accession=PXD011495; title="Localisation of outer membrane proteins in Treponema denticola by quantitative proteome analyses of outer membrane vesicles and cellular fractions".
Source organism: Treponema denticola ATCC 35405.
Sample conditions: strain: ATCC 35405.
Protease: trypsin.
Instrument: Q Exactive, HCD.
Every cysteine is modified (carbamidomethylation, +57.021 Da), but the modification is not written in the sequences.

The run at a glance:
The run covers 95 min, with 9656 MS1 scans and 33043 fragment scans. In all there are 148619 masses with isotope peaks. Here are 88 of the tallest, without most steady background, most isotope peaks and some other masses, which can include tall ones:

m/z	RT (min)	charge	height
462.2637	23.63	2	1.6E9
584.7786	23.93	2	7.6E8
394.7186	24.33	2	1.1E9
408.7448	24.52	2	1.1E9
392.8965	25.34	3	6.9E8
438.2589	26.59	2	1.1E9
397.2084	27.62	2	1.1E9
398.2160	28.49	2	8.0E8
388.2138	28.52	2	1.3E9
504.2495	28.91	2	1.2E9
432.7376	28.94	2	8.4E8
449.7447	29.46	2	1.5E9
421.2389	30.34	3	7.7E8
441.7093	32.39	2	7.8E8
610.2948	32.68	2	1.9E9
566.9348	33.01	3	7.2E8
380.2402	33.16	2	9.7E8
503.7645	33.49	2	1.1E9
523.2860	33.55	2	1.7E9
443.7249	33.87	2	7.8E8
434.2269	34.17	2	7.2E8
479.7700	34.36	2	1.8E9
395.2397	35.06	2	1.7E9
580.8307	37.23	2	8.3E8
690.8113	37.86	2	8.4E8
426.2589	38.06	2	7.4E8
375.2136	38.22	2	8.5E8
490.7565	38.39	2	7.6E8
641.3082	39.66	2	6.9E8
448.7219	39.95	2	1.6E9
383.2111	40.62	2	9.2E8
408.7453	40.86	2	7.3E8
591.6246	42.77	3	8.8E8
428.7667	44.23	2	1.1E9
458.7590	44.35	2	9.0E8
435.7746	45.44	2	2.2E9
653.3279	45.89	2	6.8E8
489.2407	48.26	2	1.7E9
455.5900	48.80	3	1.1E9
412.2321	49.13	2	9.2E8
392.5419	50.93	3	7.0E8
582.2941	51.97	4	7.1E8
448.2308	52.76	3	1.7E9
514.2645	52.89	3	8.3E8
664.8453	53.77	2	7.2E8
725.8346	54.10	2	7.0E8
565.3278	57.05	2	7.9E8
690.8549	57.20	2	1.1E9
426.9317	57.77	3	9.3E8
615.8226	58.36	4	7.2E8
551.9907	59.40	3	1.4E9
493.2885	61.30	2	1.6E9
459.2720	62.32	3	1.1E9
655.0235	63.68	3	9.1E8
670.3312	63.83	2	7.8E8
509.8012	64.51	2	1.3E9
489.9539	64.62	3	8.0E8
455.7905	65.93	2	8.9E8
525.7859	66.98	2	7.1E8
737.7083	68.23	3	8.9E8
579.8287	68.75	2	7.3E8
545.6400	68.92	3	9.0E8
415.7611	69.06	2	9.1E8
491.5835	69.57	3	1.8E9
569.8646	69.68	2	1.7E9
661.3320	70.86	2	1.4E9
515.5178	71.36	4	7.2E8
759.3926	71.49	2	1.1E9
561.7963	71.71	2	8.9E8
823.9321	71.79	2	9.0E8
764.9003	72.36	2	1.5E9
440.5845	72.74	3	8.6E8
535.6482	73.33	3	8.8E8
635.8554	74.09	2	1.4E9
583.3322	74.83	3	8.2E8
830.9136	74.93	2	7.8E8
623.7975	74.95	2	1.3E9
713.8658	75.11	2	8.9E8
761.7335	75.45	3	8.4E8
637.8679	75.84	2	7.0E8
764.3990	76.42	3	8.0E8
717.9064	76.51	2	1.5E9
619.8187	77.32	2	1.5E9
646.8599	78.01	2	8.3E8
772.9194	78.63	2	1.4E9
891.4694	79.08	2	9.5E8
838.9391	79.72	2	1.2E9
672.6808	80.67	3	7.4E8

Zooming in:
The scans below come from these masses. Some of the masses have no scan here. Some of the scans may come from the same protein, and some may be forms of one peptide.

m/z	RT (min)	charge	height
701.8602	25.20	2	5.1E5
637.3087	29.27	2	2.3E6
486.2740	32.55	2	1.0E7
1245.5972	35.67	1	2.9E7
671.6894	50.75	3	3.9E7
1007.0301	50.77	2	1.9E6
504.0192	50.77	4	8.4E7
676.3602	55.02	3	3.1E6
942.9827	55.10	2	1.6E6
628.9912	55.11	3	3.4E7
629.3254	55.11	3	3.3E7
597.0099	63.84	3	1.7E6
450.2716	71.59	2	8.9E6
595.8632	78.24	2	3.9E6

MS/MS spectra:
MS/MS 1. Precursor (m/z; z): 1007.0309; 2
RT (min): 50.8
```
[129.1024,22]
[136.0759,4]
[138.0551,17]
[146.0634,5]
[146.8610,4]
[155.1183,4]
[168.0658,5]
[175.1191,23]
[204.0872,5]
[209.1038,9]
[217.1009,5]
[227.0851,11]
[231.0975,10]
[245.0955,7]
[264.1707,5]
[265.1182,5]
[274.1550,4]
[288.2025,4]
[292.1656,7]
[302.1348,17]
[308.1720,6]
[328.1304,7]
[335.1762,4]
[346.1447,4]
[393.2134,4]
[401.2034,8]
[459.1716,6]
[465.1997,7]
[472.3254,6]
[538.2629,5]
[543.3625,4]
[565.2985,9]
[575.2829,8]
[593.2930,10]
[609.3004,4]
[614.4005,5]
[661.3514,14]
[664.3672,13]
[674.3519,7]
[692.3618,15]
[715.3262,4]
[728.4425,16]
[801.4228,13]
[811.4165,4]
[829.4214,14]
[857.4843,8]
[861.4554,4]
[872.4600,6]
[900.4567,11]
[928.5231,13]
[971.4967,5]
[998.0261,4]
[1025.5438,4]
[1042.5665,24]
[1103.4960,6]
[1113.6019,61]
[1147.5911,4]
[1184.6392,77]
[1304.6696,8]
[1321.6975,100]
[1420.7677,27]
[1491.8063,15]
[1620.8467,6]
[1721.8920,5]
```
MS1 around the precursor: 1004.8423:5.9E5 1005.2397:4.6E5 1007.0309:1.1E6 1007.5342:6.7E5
Annotation:
y1: 175.1191
y2: 288.2025
y4: 472.3254
y5: 543.3625
y6: 614.4005
y7: 728.4425
y8: 857.4843
y9: 928.5231
y10: 1042.5665
y11: 1113.6019
y12: 1184.6392
y13: 1321.6975
y13^2: 661.3514
y14: 1420.7677
y15: 1491.8063
y16: 1620.8467
y17: 1721.8920
y17^2: 861.4554
b2: 292.1656
b3: 393.2134
b5: 593.2930
b6: 692.3618
b7: 829.4214
b8: 900.4567
b9: 971.4967
y10-NH3: 1025.5438
y13-NH3: 1304.6696
b2-H2O: 274.1550
b5-H2O: 575.2829
b6-H2O: 674.3519
b7-H2O: 811.4165
a2: 264.1707
a5: 565.2985
a6: 664.3672
a7: 801.4228
a8: 872.4600
prec-H2O^2: 998.0261
internal HA: 209.1038
internal TE: 231.0975
internal YT: 265.1182
internal TEA: 302.1348
internal AVH: 308.1720
internal TEAV: 401.2034
internal YTEA: 465.1997
imm(Y): 136.0759
Suggested sequence: KYTEAVHAANAENAAALLR - 0.99
Protein: Small ribosomal subunit protein bS20 (rpsT, Q73M02)

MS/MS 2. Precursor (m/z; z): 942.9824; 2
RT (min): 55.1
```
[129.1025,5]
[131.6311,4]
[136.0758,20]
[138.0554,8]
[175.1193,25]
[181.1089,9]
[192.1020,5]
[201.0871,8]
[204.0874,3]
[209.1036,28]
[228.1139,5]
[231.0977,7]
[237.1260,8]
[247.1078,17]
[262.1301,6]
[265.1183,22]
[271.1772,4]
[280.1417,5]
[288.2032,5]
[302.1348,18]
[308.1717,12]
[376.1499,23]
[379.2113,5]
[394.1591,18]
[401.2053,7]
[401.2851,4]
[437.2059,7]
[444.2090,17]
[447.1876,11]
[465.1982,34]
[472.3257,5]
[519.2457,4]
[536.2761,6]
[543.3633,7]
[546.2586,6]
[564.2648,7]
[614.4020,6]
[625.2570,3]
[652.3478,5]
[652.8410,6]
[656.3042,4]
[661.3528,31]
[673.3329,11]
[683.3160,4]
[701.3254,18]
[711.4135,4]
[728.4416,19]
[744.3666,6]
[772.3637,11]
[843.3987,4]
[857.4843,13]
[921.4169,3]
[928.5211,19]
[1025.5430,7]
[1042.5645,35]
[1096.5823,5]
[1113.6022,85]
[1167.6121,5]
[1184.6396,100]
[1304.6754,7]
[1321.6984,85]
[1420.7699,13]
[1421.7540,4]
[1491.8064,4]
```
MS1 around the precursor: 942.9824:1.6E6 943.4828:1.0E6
Compared with scan 1, the neutral mass is about 128.10 Da lighter. Shared peaks include that scan's y9, y10, y11, y12, y13, y13^2, y14 and y15. Moved by the same mass: scan 1's b3 to 265.1183 (b2 here), b5 to 465.1982 (b4 here), b6 to 564.2648 (b5 here), b7 to 701.3254 (b6 here), b8 to 772.3637 (b7 here).
Annotation:
y1: 175.1193
y2: 288.2032
y3: 401.2851
y4: 472.3257
y5: 543.3633
y6: 614.4020
y7: 728.4416
y8: 857.4843
y9: 928.5211
y10: 1042.5645
y11: 1113.6022
y12: 1184.6396
y13: 1321.6984
y13^2: 661.3528
y14: 1420.7699
y15: 1491.8064
b2: 265.1183
b3: 394.1591
b4: 465.1982
b5: 564.2648
b6: 701.3254
b7: 772.3637
b8: 843.3987
y2-NH3: 271.1772
y7-NH3: 711.4135
y10-NH3: 1025.5430
y11-NH3: 1096.5823
y12-NH3: 1167.6121
y13-NH3: 1304.6754
y13-H2O^2: 652.3478
y13-NH3^2: 652.8410
b2-H2O: 247.1078
b3-H2O: 376.1499
b4-H2O: 447.1876
b5-H2O: 546.2586
b6-H2O: 683.3160
a2: 237.1260
a4: 437.2059
a6: 673.3329
a7: 744.3666
internal HA-CO: 181.1089
internal EA: 201.0871
internal HA: 209.1036
internal TE: 231.0977
internal HAA: 280.1417
internal TEA: 302.1348
internal AVH: 308.1717
internal AVHA: 379.2113
internal TEAV: 401.2053
imm(Y): 136.0758
Suggested sequence: YTEAVHAANAENAAALLR - 0.99
Protein: Small ribosomal subunit protein bS20 (rpsT, Q73M02)

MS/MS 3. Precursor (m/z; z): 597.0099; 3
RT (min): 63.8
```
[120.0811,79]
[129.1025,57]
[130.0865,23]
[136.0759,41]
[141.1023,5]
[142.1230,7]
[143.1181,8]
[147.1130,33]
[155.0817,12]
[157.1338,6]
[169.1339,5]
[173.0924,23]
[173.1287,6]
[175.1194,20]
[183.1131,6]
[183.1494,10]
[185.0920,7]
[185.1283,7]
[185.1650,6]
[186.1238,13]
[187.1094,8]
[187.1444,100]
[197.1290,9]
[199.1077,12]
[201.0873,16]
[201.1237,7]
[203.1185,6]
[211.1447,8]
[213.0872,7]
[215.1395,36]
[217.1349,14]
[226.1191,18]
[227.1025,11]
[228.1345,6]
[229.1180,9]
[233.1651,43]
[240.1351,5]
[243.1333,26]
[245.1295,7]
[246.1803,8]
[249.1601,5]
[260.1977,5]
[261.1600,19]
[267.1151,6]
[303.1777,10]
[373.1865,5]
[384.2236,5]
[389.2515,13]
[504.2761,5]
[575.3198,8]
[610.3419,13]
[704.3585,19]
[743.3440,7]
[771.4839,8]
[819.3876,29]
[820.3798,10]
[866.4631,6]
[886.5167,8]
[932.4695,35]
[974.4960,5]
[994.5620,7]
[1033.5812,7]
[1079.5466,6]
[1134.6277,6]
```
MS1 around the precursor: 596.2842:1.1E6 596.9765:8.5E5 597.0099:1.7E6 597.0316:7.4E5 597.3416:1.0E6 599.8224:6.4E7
Annotation:
y1: 147.1130
y2: 246.1803
y7: 866.4631
y8: 994.5620
y10^2: 610.3419
b2: 215.1395
y1-H2O: 129.1025
y1-NH3: 130.0865
b2-H2O: 197.1290
b10-NH3^2: 575.3198
a2: 187.1444
imm(Y): 136.0759
Suggested sequence: TILELPQKENTYLVK - 0.90
Protein: ABC transporter, ATP-binding protein, HlyB family (TDE_0029, Q73RQ6)

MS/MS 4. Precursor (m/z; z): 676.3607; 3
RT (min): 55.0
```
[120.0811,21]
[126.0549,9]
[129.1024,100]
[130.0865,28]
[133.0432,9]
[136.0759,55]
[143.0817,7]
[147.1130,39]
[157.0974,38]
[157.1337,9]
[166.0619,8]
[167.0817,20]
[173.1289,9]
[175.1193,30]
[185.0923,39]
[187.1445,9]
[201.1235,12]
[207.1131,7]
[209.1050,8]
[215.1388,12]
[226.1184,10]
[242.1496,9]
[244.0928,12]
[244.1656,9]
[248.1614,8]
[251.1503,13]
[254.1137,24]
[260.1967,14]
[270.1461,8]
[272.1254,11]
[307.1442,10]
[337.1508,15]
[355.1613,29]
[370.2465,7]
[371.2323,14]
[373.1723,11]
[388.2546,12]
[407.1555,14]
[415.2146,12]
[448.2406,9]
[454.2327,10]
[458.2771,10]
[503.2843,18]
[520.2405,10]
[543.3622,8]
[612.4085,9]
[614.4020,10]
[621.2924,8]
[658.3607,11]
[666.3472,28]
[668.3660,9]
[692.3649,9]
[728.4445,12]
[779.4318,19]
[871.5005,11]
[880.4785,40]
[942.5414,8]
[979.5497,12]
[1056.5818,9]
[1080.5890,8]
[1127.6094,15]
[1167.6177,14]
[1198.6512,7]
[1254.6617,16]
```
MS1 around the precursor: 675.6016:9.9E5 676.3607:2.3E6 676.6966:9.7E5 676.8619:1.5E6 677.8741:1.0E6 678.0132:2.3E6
Relative to scan 1, the neutral mass is about 14.01 Da heavier. Shared peaks include that scan's b6, y1, y5, y6 and y7. Moved by the same mass: scan 1's y8 to 871.5005, y9 to 942.5414, y10 to 1056.5818, y11 to 1127.6094, y12 to 1198.6512.
Annotation:
y1: 175.1193
y5: 543.3622
y6: 614.4020
y7: 728.4445
y8: 871.5005
y9: 942.5414
y10: 1056.5818
y11: 1127.6094
y12: 1198.6512
y13^2: 668.3660
b6: 692.3649
b7^2: 415.2146
imm(Y): 136.0759
Suggested sequence: KYTEAVHAANAE(+14.02)NAAALLR - 0.90
Protein: Small ribosomal subunit protein bS20 (rpsT, Q73M02)

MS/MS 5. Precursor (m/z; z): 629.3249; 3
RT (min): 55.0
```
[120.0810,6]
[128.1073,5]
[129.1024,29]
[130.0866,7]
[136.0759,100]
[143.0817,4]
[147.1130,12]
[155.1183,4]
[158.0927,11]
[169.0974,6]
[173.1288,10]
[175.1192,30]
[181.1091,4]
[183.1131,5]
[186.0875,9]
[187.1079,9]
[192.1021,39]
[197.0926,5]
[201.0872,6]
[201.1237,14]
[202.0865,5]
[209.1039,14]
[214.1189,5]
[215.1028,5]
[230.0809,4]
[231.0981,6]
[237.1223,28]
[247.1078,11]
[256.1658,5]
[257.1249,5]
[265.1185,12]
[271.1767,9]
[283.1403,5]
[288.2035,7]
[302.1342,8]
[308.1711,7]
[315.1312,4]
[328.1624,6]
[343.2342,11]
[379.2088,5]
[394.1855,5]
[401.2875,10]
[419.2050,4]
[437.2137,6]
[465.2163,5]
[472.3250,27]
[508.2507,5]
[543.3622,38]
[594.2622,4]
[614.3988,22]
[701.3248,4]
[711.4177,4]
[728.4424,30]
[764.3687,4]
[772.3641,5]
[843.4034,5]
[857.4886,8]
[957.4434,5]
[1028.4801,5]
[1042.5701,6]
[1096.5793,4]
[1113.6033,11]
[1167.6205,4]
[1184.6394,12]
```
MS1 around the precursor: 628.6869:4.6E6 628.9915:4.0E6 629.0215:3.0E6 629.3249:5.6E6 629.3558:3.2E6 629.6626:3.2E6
Annotation:
y1: 175.1192
y2: 288.2035
y3: 401.2875
y4: 472.3250
y5: 543.3622
y6: 614.3988
y7: 728.4424
y8: 857.4886
y10: 1042.5701
y11: 1113.6033
y12: 1184.6394
b2: 265.1185
b6: 701.3248
b7: 772.3641
b8: 843.4034
b9: 957.4434
b10: 1028.4801
y1-NH3: 158.0927
y2-NH3: 271.1767
y7-NH3: 711.4177
y11-NH3: 1096.5793
y12-NH3: 1167.6205
b2-H2O: 247.1078
a2: 237.1223
internal AA: 143.0817
internal HA-CO: 181.1091
internal AN: 186.0875
internal EA: 201.0872
internal HA: 209.1039
internal AAA: 214.1189
internal TE: 231.0981
internal AAL: 256.1658
internal AAN: 257.1249
internal TEA: 302.1342
internal AVH: 308.1711
internal NAE: 315.1312
internal AANA: 328.1624
internal AVHA: 379.2088
internal HAAN: 394.1855
internal EAVH: 437.2137
imm(Y): 136.0759
Suggested sequence: YTEAVHAANAENAAALLR selected as M+1 - 0.99
Protein: Small ribosomal subunit protein bS20 (rpsT, Q73M02)

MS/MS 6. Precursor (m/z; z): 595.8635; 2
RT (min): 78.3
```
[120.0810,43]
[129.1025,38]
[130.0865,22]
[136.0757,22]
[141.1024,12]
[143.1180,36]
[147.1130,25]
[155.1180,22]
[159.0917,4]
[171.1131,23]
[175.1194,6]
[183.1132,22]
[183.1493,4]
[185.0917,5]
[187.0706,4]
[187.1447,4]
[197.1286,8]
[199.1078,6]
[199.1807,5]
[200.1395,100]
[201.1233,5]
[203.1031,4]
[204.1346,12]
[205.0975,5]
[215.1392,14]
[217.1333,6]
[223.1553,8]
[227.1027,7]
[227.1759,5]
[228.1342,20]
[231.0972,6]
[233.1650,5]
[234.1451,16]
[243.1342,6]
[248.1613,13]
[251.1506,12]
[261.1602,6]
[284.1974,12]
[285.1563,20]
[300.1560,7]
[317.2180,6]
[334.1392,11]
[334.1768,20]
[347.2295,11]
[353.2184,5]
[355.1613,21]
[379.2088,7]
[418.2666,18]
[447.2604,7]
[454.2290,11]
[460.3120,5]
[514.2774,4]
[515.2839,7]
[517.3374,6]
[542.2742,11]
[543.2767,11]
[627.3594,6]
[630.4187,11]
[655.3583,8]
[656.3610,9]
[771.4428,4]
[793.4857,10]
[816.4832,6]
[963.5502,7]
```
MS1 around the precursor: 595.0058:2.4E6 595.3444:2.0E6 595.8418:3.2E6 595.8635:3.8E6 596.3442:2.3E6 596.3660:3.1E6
Annotation:
y1: 147.1130
y2: 234.1451
y3: 347.2295
y4: 460.3120
y6: 630.4187
y7: 793.4857
b2: 171.1131
b3: 285.1563
y1-H2O: 129.1025
y1-NH3: 130.0865
a2: 143.1180
internal GLL: 284.1974
internal IYG: 334.1768
internal IYGL: 447.2604
imm(Y): 136.0757
Suggested sequence: GLNIYGLLISK - 0.99
Protein: Lipoprotein (TDE_1702, Q73M09)

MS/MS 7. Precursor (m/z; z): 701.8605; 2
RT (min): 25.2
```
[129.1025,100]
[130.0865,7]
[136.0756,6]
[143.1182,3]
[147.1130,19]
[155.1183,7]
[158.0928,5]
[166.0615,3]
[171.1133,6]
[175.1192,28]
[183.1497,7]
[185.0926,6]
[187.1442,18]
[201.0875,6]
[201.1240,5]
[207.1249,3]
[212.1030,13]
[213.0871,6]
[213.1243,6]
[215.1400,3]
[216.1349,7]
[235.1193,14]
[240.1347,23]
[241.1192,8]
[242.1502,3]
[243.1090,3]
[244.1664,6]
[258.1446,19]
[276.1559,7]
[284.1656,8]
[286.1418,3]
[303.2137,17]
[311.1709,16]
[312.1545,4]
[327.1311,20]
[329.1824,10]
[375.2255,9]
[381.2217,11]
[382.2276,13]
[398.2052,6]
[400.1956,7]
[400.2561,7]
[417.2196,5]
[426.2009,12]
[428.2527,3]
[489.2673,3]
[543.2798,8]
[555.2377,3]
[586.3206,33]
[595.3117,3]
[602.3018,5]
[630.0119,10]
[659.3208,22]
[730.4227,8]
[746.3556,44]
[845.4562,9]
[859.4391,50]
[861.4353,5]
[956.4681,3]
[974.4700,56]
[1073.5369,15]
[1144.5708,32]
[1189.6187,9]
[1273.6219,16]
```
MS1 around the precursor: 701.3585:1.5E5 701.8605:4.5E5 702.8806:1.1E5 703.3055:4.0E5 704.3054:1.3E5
Annotation:
y1: 175.1192
y3: 417.2196
y5: 602.3018
y6: 659.3208
y7: 746.3556
y8: 859.4391
y9: 974.4700
y10: 1073.5369
y11: 1144.5708
y12: 1273.6219
b2: 258.1446
b3: 329.1824
b4: 428.2527
b5: 543.2798
y1-NH3: 158.0928
y3-NH3: 400.1956
y9-H2O: 956.4681
b2-H2O: 240.1347
b2-NH3: 241.1192
b3-H2O: 311.1709
b3-NH3: 312.1545
a4: 400.2561
internal AV-CO: 143.1182
internal AV: 171.1133
internal EA: 201.0875
internal LS: 201.1240
internal QN: 243.1090
internal AVD: 286.1418
Suggested sequence: KEAVDLSGGQNQR selected as M+1 - 0.99
Protein: ABC transporter, ATP-binding protein, HlyB family (TDE_0029, Q73RQ6)

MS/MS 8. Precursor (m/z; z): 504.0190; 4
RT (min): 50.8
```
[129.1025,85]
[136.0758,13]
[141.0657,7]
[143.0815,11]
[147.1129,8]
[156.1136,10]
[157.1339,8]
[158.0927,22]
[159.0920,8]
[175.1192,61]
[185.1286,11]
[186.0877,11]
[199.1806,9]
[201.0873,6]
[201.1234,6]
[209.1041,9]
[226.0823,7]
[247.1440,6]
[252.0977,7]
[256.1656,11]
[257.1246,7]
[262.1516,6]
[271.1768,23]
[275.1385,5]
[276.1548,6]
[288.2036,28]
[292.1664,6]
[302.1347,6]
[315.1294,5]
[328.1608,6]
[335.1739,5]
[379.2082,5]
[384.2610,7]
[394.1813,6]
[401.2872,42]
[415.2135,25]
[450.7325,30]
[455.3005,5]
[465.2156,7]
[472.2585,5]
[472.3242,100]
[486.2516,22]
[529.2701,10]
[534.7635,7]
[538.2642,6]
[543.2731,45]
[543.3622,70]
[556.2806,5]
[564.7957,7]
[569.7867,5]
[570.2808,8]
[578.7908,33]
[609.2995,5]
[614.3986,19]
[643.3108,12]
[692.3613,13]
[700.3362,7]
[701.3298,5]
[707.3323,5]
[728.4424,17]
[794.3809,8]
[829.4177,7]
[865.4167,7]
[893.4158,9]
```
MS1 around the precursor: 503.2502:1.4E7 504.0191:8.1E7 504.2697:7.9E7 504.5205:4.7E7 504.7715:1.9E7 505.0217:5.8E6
Same neutral mass as scan 1, at another charge and at about the same time. Shared peaks include that scan's b6, b7, y1, y2, y4, y5, y6 and y7.
Annotation:
y1: 175.1192
y2: 288.2036
y3: 401.2872
y4: 472.3242
y5: 543.3622
y6: 614.3986
y7: 728.4424
b2: 292.1664
b6: 692.3613
b7: 829.4177
b7^2: 415.2135
b8^2: 450.7325
b9^2: 486.2516
b10^2: 543.2731
b11^2: 578.7908
b12^2: 643.3108
b13^2: 700.3362
b16^3: 538.2642
y1-NH3: 158.0927
y2-NH3: 271.1768
y3-NH3: 384.2610
y4-NH3: 455.3005
b2-NH3: 275.1385
b10-NH3^2: 534.7635
b11-H2O^2: 569.7867
b11-NH3^2: 570.2808
internal AA: 143.0815
internal AL-CO: 157.1339
internal AL: 185.1286
internal AN: 186.0877
internal EA: 201.0873
internal HA: 209.1041
internal AAL: 256.1656
internal AAN: 257.1246
internal TEA: 302.1347
internal NAE: 315.1294
internal AANA: 328.1608
internal AVHA: 379.2082
internal HAAN: 394.1813
imm(Y): 136.0758
Suggested sequence: KYTEAVHAANAENAAALLR - 0.99
Protein: Small ribosomal subunit protein bS20 (rpsT, Q73M02)

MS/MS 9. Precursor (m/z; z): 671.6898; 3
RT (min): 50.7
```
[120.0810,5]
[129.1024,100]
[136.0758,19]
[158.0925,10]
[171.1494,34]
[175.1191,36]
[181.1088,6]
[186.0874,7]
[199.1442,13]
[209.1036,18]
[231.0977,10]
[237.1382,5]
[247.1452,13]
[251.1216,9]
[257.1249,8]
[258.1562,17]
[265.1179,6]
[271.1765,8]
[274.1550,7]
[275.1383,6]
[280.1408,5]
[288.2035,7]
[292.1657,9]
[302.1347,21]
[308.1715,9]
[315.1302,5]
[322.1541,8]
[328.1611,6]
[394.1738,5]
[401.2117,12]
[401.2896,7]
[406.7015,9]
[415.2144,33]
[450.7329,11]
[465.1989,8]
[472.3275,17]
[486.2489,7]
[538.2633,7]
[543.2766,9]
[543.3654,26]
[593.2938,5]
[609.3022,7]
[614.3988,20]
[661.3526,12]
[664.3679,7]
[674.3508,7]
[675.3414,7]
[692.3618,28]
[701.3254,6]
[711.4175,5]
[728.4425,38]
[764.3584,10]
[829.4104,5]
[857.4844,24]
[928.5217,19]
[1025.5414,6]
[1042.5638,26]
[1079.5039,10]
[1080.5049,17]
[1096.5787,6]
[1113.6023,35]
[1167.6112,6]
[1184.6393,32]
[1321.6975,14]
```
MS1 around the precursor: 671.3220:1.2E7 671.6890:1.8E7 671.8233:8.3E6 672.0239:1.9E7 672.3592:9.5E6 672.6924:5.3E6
The same neutral mass as scan 1, in a different charge state and at about the same time. Recurring here: that scan's y7, y8, y9, y10, y11, y12, y13 and y13^2.
Annotation:
y1: 175.1191
y2: 288.2035
y3: 401.2896
y4: 472.3275
y5: 543.3654
y6: 614.3988
y7: 728.4425
y8: 857.4844
y9: 928.5217
y10: 1042.5638
y11: 1113.6023
y12: 1184.6393
y13: 1321.6975
y13^2: 661.3526
b2: 292.1657
b5: 593.2938
b6: 692.3618
b7^2: 415.2144
b8^2: 450.7329
b9^2: 486.2489
b10^2: 543.2766
y1-NH3: 158.0925
y2-NH3: 271.1765
y7-NH3: 711.4175
y10-NH3: 1025.5414
y11-NH3: 1096.5787
y12-NH3: 1167.6112
b2-H2O: 274.1550
b2-NH3: 275.1383
b6-H2O: 674.3508
b6-NH3: 675.3414
b7-NH3^2: 406.7015
a6: 664.3679
internal HA-CO: 181.1088
internal AN: 186.0874
internal HA: 209.1036
internal TE: 231.0977
internal AAN: 257.1249
internal YT: 265.1179
internal HAA: 280.1408
internal TEA: 302.1347
internal AVH: 308.1715
internal NAE: 315.1302
internal AANA: 328.1611
internal YTEA: 465.1989
imm(Y): 136.0758
Suggested sequence: KYTEAVHAANAENAAALLR - 0.99
Protein: Small ribosomal subunit protein bS20 (rpsT, Q73M02)

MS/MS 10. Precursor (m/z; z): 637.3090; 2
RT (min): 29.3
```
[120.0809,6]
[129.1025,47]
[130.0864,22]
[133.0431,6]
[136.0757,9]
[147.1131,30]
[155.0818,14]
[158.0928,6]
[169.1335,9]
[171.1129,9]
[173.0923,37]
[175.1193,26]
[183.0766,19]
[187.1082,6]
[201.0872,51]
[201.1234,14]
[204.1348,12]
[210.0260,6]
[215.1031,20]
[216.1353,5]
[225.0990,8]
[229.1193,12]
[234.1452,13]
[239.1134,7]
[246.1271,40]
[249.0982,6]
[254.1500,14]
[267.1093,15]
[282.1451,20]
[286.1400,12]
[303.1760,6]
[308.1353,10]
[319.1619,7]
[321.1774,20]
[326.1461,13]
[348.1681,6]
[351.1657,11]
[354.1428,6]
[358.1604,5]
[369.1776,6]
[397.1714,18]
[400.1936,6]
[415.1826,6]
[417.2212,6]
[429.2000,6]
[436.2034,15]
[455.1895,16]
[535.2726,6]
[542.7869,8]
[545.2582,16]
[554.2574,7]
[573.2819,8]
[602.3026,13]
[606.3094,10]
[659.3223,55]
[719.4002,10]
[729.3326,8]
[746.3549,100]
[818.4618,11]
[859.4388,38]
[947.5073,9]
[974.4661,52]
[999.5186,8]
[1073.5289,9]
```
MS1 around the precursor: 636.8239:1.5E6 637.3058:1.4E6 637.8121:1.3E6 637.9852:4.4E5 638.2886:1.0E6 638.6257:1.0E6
Annotation:
y1: 175.1193
y2: 303.1760
y3: 417.2212
y5: 602.3026
y6: 659.3223
y7: 746.3549
y8: 859.4388
y9: 974.4661
y10: 1073.5289
b2: 201.0872
b4: 415.1826
y1-NH3: 158.0928
y3-NH3: 400.1936
b2-H2O: 183.0766
b3-H2O: 282.1451
b4-H2O: 397.1714
a2: 173.0923
internal AV: 171.1129
internal VD-CO: 187.1082
internal LS: 201.1234
internal VD: 215.1031
internal DL: 229.1193
internal AVD: 286.1400
Suggested sequence: EAVDLSGGQNQR - 0.99
Protein: ABC transporter, ATP-binding protein, HlyB family (TDE_0029, Q73RQ6)
Probably co-isolated: TSHEVLAVDSSK/2 at m/z 636.83, with y1 147.1131, y2 234.1452, y3 321.1774, b3 326.1461, y4 436.2034, b4 455.1895, y5 535.2726, b5 554.2574, y6 606.3094, y8 818.4618, y9 947.5073

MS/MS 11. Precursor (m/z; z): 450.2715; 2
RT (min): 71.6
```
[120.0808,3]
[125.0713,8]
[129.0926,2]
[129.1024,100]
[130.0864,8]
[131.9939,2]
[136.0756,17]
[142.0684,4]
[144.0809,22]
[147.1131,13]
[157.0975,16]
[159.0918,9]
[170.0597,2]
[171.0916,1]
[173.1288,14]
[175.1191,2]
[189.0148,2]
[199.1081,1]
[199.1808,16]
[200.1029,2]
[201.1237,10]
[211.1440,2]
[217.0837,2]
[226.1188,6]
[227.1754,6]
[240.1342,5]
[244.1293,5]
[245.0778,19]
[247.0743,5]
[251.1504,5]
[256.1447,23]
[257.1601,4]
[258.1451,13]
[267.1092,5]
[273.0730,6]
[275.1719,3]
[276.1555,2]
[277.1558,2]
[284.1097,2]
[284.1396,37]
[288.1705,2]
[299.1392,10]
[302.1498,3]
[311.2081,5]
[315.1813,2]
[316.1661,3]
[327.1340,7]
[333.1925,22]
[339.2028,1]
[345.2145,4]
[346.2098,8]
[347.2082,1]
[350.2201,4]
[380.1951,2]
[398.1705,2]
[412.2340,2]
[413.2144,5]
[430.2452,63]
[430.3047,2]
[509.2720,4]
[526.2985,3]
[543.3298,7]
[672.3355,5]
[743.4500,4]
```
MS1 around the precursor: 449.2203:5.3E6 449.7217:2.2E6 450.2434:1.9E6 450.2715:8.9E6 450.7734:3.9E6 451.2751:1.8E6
Annotation:
y1: 147.1131
y2: 333.1925
y3: 430.2452
y4: 543.3298
y6: 743.4500
b2: 157.0975
b3: 244.1293
y1-NH3: 130.0864
y2-H2O: 315.1813
y2-NH3: 316.1661
y3-H2O: 412.2340
y3-NH3: 413.2144
y4-NH3: 526.2985
b3-H2O: 226.1188
b4-H2O: 339.2028
a2: 129.1024
internal SL-CO: 173.1288
internal LI-CO: 199.1808
internal SL: 201.1237
internal IP: 211.1440
internal LI: 227.1754
internal PW-CO: 256.1447
internal PW: 284.1396
imm(W): 159.0918
Suggested sequence: GVSLIPWK - 0.99
Protein: Lipoprotein (TDE_1702, Q73M09)

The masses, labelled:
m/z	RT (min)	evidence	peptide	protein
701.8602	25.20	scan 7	KEAVDLSGGQNQR selected as M+1	ABC transporter, ATP-binding protein, HlyB family (Q73RQ6)
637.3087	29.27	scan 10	EAVDLSGGQNQR	ABC transporter, ATP-binding protein, HlyB family (Q73RQ6)
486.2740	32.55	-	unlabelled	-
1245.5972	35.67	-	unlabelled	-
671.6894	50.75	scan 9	KYTEAVHAANAENAAALLR	rpsT
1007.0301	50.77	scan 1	KYTEAVHAANAENAAALLR	rpsT
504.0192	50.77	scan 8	KYTEAVHAANAENAAALLR	rpsT
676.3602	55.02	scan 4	KYTEAVHAANAE(+14.02)NAAALLR	rpsT
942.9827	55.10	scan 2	YTEAVHAANAENAAALLR	rpsT
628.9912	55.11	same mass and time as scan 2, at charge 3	YTEAVHAANAENAAALLR	rpsT
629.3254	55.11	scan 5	YTEAVHAANAENAAALLR selected as M+1	rpsT
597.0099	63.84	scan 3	TILELPQKENTYLVK	ABC transporter, ATP-binding protein, HlyB family (Q73RQ6)
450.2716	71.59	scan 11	GVSLIPWK	Lipoprotein (Q73M09)
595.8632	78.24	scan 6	GLNIYGLLISK	Lipoprotein (Q73M09)

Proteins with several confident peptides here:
- Scans 1, 2, 4, 5, 8 and 9: 2 peptides of Small ribosomal subunit protein bS20 (rpsT, Q73M02). These scans cover residues 33-51 of its 89 residues.
- Scans 3, 7 and 10: 3 peptides of ABC transporter, ATP-binding protein, HlyB family (TDE_0029, Q73RQ6). These scans cover residues 464-478 and 482-494 of its 592 residues.
- Scans 6 and 11: 2 peptides of Lipoprotein (TDE_1702, Q73M09). These scans cover residues 48-55 and 110-120 of its 185 residues.